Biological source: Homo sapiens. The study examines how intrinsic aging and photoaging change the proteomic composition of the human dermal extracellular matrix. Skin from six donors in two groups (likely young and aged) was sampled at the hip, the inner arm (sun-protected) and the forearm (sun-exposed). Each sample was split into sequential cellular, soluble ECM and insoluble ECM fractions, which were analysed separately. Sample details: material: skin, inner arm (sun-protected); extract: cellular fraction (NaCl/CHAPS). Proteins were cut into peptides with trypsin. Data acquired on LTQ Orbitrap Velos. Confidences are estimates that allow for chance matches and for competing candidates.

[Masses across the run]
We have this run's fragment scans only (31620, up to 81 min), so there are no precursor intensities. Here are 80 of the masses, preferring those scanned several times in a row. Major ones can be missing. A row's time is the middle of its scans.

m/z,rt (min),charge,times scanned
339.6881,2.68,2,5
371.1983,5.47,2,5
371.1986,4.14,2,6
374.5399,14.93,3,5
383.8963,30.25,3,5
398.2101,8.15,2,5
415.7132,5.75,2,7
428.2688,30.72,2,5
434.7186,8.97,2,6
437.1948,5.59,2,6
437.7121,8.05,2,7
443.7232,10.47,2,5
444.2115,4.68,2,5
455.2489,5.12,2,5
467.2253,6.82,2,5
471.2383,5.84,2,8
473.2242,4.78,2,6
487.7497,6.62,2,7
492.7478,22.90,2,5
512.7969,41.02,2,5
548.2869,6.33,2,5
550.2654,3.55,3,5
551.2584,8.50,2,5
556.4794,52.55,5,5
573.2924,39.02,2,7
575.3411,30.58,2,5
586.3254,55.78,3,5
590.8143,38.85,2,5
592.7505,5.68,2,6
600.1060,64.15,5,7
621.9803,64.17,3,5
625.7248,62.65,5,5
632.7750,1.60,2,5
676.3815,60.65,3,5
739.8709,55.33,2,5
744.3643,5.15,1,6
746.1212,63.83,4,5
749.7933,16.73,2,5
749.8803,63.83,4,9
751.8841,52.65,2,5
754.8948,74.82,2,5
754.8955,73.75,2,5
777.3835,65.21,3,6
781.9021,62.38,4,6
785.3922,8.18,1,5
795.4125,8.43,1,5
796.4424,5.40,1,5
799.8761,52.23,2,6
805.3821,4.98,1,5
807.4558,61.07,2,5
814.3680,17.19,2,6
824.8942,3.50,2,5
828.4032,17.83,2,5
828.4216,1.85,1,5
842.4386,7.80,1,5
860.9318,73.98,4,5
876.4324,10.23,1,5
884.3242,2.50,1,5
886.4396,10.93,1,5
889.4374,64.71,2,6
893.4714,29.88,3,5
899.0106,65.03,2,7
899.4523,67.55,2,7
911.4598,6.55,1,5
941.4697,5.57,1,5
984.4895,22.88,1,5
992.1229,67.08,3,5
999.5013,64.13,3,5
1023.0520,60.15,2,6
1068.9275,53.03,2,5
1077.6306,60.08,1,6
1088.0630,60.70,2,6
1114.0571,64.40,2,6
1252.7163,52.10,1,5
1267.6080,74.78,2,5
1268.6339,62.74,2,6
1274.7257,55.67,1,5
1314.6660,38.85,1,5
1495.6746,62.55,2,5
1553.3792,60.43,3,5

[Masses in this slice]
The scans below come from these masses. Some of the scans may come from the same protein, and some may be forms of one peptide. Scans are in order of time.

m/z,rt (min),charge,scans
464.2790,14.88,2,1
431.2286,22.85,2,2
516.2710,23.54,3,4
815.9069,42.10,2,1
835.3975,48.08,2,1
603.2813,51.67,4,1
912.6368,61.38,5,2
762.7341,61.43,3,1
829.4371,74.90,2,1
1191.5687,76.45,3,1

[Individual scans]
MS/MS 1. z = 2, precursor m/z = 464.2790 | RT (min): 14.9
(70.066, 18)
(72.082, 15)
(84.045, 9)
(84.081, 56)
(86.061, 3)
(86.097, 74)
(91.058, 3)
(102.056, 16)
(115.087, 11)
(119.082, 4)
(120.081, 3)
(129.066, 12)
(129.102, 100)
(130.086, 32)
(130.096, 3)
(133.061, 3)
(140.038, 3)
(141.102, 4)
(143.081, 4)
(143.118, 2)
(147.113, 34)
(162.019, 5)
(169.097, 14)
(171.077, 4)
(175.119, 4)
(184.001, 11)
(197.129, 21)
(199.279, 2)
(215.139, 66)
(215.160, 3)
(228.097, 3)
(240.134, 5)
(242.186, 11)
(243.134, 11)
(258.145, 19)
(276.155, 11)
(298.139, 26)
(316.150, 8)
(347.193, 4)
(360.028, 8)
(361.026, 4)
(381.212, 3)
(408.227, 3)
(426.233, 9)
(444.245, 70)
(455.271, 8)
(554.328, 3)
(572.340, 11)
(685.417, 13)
Top candidate: EIIKPAEK
Estimated confidence: 99%
From: Periostin (POSTN, Q15063)
Peak identities: 70.066 (Imm-P), 84.045 (Imm-E-H2O), 84.081 (Imm-K-NH3), 86.097 (Imm-L/I), 102.056 (a1), 129.102 (y1-H2O), 130.086 (y1-NH3), 141.102 (internal-PA-CO), 147.113 (y1), 169.097 (internal-PA), 215.139 (a2), 242.186 (internal-IK), 243.134 (b2), 258.145 (y2-H2O), 276.155 (y2), 298.139 (internal-PAE), 347.193 (y3), 426.233 (y4-H2O), 444.245 (y4), 455.271 (prec-H2O(2+)), 554.328 (y5-H2O), 572.340 (y5)

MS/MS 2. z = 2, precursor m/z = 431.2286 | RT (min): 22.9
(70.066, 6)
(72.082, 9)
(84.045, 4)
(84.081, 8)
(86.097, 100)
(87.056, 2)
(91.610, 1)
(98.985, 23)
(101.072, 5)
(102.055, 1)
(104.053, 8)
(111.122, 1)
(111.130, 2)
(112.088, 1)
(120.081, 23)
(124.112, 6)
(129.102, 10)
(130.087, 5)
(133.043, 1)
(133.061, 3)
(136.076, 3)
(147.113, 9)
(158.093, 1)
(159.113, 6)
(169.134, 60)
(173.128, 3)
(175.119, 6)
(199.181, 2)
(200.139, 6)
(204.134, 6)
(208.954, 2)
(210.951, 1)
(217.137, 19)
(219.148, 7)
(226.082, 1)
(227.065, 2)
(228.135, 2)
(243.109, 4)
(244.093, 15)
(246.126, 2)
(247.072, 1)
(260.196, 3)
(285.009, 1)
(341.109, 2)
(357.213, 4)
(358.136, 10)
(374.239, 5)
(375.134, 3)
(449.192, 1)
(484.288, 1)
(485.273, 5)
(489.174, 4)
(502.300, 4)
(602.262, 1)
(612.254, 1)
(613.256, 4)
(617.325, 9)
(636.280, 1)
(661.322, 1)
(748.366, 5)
Top candidate: LMDQNLK
Estimated confidence: 99%
From: Isoform 2 of Tropomyosin alpha-3 chain (TPM3, P06753-2) (or a close relative)
Peak identities: 84.045 (Imm-Q-NH3), 84.081 (Imm-K-NH3), 86.097 (Imm-L/I), 87.056 (Imm-N), 101.072 (Imm-Q), 104.053 (Imm-M), 129.102 (y1-H2O), 130.087 (y1-NH3), 147.113 (y1), 200.139 (internal-NL-CO), 217.137 (a2), 228.135 (internal-NL), 243.109 (internal-QN), 244.093 (internal-DQ), 260.196 (y2), 357.213 (y3-NH3), 358.136 (internal-DQN), 374.239 (y3), 375.134 (internal-MDQ), 484.288 (y4-H2O), 485.273 (y4-NH3), 489.174 (internal-MDQN), 502.300 (y4), 602.262 (b5), 617.325 (y5), 748.366 (y6)

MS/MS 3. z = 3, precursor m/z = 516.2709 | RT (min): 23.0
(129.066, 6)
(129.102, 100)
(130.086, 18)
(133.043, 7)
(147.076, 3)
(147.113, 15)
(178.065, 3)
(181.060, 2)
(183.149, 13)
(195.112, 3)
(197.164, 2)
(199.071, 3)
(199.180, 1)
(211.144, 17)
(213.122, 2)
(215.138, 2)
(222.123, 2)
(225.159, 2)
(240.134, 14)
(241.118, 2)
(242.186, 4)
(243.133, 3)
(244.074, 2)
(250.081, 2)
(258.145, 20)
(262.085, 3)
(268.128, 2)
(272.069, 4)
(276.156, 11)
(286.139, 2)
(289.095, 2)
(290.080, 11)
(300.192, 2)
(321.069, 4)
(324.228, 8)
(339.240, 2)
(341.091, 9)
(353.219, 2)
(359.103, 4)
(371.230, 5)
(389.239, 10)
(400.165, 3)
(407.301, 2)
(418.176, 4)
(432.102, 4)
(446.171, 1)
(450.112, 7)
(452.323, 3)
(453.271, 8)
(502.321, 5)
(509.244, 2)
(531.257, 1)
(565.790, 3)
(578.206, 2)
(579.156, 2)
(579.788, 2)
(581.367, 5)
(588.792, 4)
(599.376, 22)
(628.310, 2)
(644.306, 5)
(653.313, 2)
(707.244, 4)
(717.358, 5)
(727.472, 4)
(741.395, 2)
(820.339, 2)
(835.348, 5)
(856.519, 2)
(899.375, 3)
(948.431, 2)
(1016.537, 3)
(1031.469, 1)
Top candidate: LKEC(+57.02)C(+57.02)EKPLLEK
Estimated confidence: 99%
From: Albumin (ALB, P02768)
Peak identities: 129.102 (y1-H2O), 130.086 (y1-NH3), 133.043 (Imm-C(cam)), 147.113 (y1), 225.159 (b2-NH3), 242.186 (b2), 258.145 (y2-H2O), 276.156 (y2), 300.192 (y5(2+)), 324.228 (internal-PLL), 339.240 (internal-KPL), 353.219 (b3-H2O), 371.230 (b3), 389.239 (y3), 400.165 (internal-KEC(+57.02)-H2O), 418.176 (internal-KEC(+57.02)), 432.102 (internal-EC(+57.02)C(+57.02)-H2O), 450.112 (internal-EC(+57.02)C(+57.02)), 452.323 (internal-KPLL), 453.271 (internal-PLLE), 502.321 (y4), 531.257 (b4), 578.206 (internal-KEC(+57.02)C(+57.02)), 579.156 (internal-EC(+57.02)C(+57.02)E), 579.788 (b9(2+)), 581.367 (y5-H2O), 588.792 (y9(2+)), 599.376 (y5), 644.306 (y10-H2O(2+)), 653.313 (y10(2+)), 717.358 (y11(2+)), 727.472 (y6), 820.339 (b6), 856.519 (y7), 948.431 (b7), 1016.537 (y8)

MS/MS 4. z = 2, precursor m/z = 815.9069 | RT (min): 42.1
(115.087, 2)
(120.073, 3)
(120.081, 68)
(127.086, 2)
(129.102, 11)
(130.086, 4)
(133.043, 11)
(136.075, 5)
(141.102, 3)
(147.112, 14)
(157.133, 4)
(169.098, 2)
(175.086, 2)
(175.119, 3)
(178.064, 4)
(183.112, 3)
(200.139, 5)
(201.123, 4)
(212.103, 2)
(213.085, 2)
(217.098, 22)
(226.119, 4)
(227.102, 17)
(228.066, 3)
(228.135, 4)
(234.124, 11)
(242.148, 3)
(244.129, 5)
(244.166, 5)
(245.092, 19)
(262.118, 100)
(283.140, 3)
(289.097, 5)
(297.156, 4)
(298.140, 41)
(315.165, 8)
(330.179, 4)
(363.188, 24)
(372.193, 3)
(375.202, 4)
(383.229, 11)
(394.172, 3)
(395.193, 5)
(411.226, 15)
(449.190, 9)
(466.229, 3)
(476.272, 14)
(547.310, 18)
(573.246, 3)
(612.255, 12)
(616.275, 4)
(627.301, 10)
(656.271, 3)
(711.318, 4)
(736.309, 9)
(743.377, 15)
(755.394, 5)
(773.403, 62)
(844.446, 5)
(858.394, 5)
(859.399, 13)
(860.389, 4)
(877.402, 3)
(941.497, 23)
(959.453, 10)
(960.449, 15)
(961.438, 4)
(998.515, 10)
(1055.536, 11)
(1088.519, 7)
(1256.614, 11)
Top candidate: FNISNGGPAPEAITDK
Estimated confidence: 99%
From: Phosphoglucomutase-1 (PGM1, P36871)
Peak identities: 120.081 (Imm-F), 129.102 (y1-H2O), 130.086 (y1-NH3), 141.102 (internal-PA-CO), 147.112 (y1), 169.098 (internal-PA), 183.112 (internal-IS-H2O), 200.139 (internal-NI-CO), 201.123 (internal-IS), 212.103 (internal-GGP), 226.119 (internal-GPA), 227.102 (internal-PE), 228.135 (internal-NI), 234.124 (a2), 244.129 (y2-H2O), 245.092 (b2-NH3), 262.118 (b2), 283.140 (internal-GGPA), 297.156 (internal-NIS-H2O), 298.140 (internal-APE), 315.165 (internal-NIS), 363.188 (y3), 375.202 (b3), 395.193 (internal-PAPE), 411.226 (internal-PEAI), 466.229 (internal-PAPEA), 476.272 (y4), 547.310 (y5), 616.275 (b6-NH3), 627.301 (internal-PEAITD), 755.394 (y7-H2O), 773.403 (y7), 844.446 (y8), 941.497 (y9), 998.515 (y10), 1055.536 (y11), 1256.614 (y13)

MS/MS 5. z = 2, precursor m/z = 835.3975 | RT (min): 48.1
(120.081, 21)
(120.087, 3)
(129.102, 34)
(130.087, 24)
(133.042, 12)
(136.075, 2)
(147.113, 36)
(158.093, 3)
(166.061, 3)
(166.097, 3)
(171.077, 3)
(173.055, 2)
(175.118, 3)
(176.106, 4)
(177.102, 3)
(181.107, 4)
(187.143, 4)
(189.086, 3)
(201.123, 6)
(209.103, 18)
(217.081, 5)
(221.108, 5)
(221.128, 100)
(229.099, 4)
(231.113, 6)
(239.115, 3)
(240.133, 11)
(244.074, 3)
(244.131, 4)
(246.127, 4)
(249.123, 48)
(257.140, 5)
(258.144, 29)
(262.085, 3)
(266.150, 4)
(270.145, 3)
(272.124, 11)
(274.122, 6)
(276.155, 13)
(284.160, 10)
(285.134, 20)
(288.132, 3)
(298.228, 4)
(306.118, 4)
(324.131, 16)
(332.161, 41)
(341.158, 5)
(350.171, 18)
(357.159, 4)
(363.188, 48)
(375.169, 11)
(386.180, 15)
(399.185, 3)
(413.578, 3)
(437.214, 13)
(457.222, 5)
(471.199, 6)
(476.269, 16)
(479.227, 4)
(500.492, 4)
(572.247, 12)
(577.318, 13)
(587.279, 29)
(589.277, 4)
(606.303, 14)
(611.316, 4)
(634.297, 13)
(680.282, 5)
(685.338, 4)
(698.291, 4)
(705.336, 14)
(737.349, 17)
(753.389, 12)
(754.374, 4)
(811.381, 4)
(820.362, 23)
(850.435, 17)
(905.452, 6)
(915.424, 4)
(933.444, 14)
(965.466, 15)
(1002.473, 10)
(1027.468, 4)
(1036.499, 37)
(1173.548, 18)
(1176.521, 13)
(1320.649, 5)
Top candidate: TFTFHADIC(+57.02)TLSEK
Estimated confidence: 99%
From: Albumin (ALB, P02768)
Peak identities: 120.081 (Imm-F), 129.102 (y1-H2O), 130.087 (y1-NH3), 133.042 (Imm-C(cam)), 147.113 (y1), 181.107 (internal-HA-CO), 189.086 (internal-SE-CO), 201.123 (internal-LS), 209.103 (internal-HA), 217.081 (internal-SE), 221.128 (a2), 231.113 (b2-H2O), 244.074 (internal-C(+57.02)T-H2O), 246.127 (internal-IC(+57.02)-CO), 249.123 (b2), 257.140 (internal-FH-CO), 258.144 (y2-H2O), 262.085 (internal-C(+57.02)T), 274.122 (internal-IC(+57.02)), 276.155 (y2), 285.134 (internal-FH), 324.131 (internal-HAD), 332.161 (b3-H2O), 350.171 (b3), 357.159 (internal-IC(+57.02)T-H2O), 363.188 (y3), 375.169 (internal-IC(+57.02)T), 386.180 (internal-TFH), 437.214 (internal-HADI), 457.222 (internal-TFHA), 471.199 (internal-FHAD), 476.269 (y4), 479.227 (b4-H2O), 577.318 (y5), 587.279 (y10(2+)), 606.303 (a5), 634.297 (b5), 705.336 (b6), 737.349 (y6), 820.362 (b7), 850.435 (y7), 905.452 (a8), 915.424 (b8-H2O), 933.444 (b8), 965.466 (y8), 1036.499 (y9), 1173.548 (y10), 1176.521 (b10-H2O)

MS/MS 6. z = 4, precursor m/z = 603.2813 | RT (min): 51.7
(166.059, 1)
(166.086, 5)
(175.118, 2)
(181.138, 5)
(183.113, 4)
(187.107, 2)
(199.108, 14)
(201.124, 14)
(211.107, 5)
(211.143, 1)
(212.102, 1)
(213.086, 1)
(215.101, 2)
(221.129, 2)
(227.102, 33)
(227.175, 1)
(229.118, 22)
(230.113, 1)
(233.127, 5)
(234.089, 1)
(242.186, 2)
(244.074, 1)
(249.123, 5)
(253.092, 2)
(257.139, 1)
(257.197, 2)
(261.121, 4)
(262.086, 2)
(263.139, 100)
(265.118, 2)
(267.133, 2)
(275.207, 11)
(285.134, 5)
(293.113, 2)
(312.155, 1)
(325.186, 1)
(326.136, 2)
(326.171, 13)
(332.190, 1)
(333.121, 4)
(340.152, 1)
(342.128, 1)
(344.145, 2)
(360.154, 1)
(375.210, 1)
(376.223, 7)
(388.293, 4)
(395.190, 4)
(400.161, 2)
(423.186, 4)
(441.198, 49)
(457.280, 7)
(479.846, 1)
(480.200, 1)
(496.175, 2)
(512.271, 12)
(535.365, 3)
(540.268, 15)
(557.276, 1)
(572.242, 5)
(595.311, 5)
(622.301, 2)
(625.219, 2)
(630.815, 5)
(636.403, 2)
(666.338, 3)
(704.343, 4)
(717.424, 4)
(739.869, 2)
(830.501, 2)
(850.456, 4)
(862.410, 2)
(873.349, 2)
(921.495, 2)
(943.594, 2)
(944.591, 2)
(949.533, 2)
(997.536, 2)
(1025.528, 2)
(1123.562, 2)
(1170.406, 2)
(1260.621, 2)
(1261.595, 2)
Top candidate: PEVDVMC(+57.02)TAFHDNEETFLKK
Estimated confidence: 99%
From: Albumin (ALB, P02768)
Peak identities: 199.108 (a2), 227.102 (b2), 257.197 (y2-H2O), 275.207 (y2), 326.136 (internal-EVD-H2O), 326.171 (b3), 333.121 (internal-C(+57.02)TA), 344.145 (internal-EVD), 388.293 (y3), 400.161 (internal-FHD), 423.186 (b4-H2O), 441.198 (b4), 496.175 (internal-HDNE), 512.271 (a5), 535.365 (y4), 540.268 (b5), 622.301 (y10-NH3(2+)), 630.815 (y10(2+)), 636.403 (y5), 704.343 (y11(2+)), 739.869 (y12(2+)), 1123.562 (y9), 1260.621 (y10)

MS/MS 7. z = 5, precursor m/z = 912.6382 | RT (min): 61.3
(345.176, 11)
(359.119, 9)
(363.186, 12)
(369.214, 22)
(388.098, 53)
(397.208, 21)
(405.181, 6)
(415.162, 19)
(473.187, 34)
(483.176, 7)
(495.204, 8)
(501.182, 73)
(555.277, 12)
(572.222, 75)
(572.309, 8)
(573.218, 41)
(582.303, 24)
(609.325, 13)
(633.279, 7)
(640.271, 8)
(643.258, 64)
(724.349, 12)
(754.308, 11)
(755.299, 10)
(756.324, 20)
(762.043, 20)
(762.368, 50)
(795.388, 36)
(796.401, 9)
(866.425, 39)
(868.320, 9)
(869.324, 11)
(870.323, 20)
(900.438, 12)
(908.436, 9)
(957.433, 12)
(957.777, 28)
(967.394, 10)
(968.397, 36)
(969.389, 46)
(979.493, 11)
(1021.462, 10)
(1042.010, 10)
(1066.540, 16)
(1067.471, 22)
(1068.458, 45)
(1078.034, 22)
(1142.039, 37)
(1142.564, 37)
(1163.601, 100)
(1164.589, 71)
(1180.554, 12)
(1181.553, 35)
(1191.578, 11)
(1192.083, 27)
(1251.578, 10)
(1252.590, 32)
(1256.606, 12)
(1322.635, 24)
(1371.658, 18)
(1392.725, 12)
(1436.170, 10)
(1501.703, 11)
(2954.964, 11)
Top candidate: LK(+57.02)EC(+57.02)C(+57.02)EKPLLEKSHC(+57.02)IAEVENDEMPADLPSLAADFVESK
Estimated confidence: 10%
Next best: LKEC(+57.02)C(+57.02)EK(+57.02)PLLEKSHC(+57.02)IAEVENDEMPADLPSLAADFVESK (prob. 10%); LKEC(+57.02)C(+57.02)EKPLLEK(+57.02)SHC(+57.02)IAEVENDEMPADLPSLAADFVESK (prob. 10%)
Same sequence; the site is what is uncertain.
From: Albumin (ALB, P02768), if the peptide is right
Peak identities (top candidate): 345.176 (y3-H2O), 359.119 (internal-END), 363.186 (y3), 369.214 (internal-PSLA), 397.208 (internal-PADL), 415.162 (internal-MPAD), 555.277 (internal-PSLAAD), 582.303 (y11(2+)), 609.325 (y5), 724.349 (y6), 795.388 (y7), 866.425 (y8), 1042.010 (b16(2+)), 1066.540 (y10), 1142.039 (b18(2+)), 1163.601 (y11), 1191.578 (b19(2+)), 1192.083 (b19(2+) 13C)

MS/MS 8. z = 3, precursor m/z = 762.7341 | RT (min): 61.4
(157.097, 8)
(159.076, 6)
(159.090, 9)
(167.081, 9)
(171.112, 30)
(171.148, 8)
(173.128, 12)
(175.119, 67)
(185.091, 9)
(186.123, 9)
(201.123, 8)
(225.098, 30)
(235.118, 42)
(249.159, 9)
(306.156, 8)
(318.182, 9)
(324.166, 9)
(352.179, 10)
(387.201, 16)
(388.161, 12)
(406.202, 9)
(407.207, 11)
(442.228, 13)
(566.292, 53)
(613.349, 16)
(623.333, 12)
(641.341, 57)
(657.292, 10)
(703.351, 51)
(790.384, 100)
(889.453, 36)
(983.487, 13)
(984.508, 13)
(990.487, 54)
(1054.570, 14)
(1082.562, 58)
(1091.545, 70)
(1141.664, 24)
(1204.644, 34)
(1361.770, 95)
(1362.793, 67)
Top candidate: GLFSVHPSTGVITTVSHYLDR
Estimated confidence: 99%
From: Desmocollin-3 (DSC3, Q14574)
Peak identities: 157.097 (internal-GV), 159.076 (internal-TG), 167.081 (internal-PS-H2O), 171.112 (b2), 173.128 (internal-TV-CO), 175.119 (y1), 185.091 (internal-PS), 201.123 (internal-TV), 225.098 (internal-SH), 235.118 (internal-HP), 306.156 (internal-SVH-H2O), 318.182 (b3), 324.166 (internal-SVH), 352.179 (y5(2+)), 387.201 (b4-H2O), 388.161 (internal-SHY), 442.228 (internal-PSTGV), 566.292 (y4), 613.349 (a6), 623.333 (b6-H2O), 641.341 (b6), 703.351 (y5), 790.384 (y6), 889.453 (y7), 983.487 (b10), 1054.570 (a11), 1082.562 (b11), 1091.545 (y9), 1204.644 (y10)

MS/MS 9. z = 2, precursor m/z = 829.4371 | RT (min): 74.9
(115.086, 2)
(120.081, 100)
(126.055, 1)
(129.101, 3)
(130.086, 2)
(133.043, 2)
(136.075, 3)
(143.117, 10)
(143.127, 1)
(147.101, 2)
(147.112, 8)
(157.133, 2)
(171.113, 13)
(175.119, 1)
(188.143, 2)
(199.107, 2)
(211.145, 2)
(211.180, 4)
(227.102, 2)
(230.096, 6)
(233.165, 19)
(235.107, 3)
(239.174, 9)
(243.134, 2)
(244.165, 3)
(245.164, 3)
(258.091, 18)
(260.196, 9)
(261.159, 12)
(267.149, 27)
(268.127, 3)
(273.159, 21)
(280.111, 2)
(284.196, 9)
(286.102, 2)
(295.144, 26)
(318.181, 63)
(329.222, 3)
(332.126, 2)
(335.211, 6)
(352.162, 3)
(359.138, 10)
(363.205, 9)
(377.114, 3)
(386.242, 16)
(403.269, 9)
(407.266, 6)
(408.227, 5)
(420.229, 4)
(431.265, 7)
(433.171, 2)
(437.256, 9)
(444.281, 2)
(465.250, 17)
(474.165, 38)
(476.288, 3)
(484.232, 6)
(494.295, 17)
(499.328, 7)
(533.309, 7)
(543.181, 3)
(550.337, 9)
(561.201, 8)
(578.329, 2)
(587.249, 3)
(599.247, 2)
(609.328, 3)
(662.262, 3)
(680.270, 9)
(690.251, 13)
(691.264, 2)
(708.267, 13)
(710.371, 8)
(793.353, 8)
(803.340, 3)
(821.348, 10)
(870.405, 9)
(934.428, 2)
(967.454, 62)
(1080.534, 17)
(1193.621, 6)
Top candidate: GLFFILPC(+57.02)TDSFIK
Estimated confidence: 99%
From: Stomatin (STOM, P27105)
Peak identities: 120.081 (Imm-F), 129.101 (y1-H2O), 130.086 (y1-NH3), 133.043 (Imm-C(cam)), 143.117 (a2), 147.112 (y1), 171.113 (b2), 211.145 (internal-LP), 230.096 (internal-PC(+57.02)-CO), 233.165 (internal-LF-CO), 235.107 (internal-SF), 258.091 (internal-PC(+57.02)), 260.196 (y2), 261.159 (internal-LF), 267.149 (internal-FF-CO), 295.144 (internal-FF), 318.181 (b3), 359.138 (internal-PC(+57.02)T), 377.114 (internal-C(+57.02)TD), 407.266 (y3), 408.227 (internal-LFF), 437.256 (a4), 465.250 (b4), 474.165 (internal-PC(+57.02)TD), 476.288 (y4-H2O), 484.232 (y8(2+)), 494.295 (y4), 550.337 (a5), 561.201 (internal-PC(+57.02)TDS), 578.329 (b5), 609.328 (y5), 708.267 (internal-PC(+57.02)TDSF), 710.371 (y6), 870.405 (y7), 967.454 (y8), 1080.534 (y9), 1193.621 (y10)

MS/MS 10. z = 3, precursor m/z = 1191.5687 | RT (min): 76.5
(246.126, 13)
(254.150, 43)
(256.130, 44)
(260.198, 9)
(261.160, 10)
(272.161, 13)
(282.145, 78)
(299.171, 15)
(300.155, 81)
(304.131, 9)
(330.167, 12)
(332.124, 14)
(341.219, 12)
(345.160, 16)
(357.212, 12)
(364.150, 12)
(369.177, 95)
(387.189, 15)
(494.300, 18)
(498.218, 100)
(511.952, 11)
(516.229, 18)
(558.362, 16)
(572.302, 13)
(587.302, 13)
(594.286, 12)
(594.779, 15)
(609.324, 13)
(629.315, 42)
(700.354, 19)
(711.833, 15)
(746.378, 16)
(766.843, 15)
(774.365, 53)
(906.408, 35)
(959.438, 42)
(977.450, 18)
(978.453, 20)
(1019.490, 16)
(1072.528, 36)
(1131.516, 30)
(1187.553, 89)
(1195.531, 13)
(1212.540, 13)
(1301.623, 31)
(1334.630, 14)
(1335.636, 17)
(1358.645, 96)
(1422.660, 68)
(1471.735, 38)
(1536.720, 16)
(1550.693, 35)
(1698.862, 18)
Top candidate: KLDTNSDGQLDFSEFLNLIGGLAM(+15.99)AC(+57.02)HDSFLK
Estimated confidence: 99%
From: Protein S100-A11 (S100A11, P31949)
Peak identities: 260.198 (y2), 299.171 (internal-GQL), 330.167 (b6(2+)), 341.219 (internal-LNL), 357.212 (b3), 364.150 (internal-FSE), 494.300 (y4), 572.302 (b5), 594.286 (b11(2+)), 609.324 (y5), 711.833 (y13(2+)), 746.378 (y6), 766.843 (b14-H2O(2+)), 774.365 (b7), 906.408 (y7), 959.438 (b9), 977.450 (y8), 978.453 (y8 13C), 1019.490 (b18(2+)), 1072.528 (b10), 1187.553 (b11), 1195.531 (y10), 1301.623 (y12-CH4SO), 1334.630 (b12), 1335.636 (b12 13C), 1358.645 (y13-CH4SO), 1422.660 (y13), 1471.735 (y14-CH4SO), 1550.693 (b14), 1698.862 (y16-CH4SO)

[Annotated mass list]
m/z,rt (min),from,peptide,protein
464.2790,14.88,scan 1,EIIKPAEK,POSTN
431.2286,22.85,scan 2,LMDQNLK,TPM3 (or a close relative)
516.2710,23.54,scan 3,LKEC(+57.02)C(+57.02)EKPLLEK,ALB
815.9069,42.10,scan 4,FNISNGGPAPEAITDK,PGM1
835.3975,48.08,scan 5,TFTFHADIC(+57.02)TLSEK,ALB
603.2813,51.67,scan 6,PEVDVMC(+57.02)TAFHDNEETFLKK,ALB
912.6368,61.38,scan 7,LK(+57.02)EC(+57.02)C(+57.02)EKPLLEKSHC(+57.02)IAEVENDEMPADLPSLAADFVESK (only a guess),"ALB, if the peptide is right"
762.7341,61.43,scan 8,GLFSVHPSTGVITTVSHYLDR,DSC3
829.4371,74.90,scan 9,GLFFILPC(+57.02)TDSFIK,STOM
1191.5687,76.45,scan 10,KLDTNSDGQLDFSEFLNLIGGLAM(+15.99)AC(+57.02)HDSFLK,S100A11

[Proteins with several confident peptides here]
- Scans 3, 5 and 6: 3 peptides of Albumin (ALB, P02768). These scans cover residues 142-161, 299-310 and 530-543 of its 609 residues. Scan 7 may belong here too.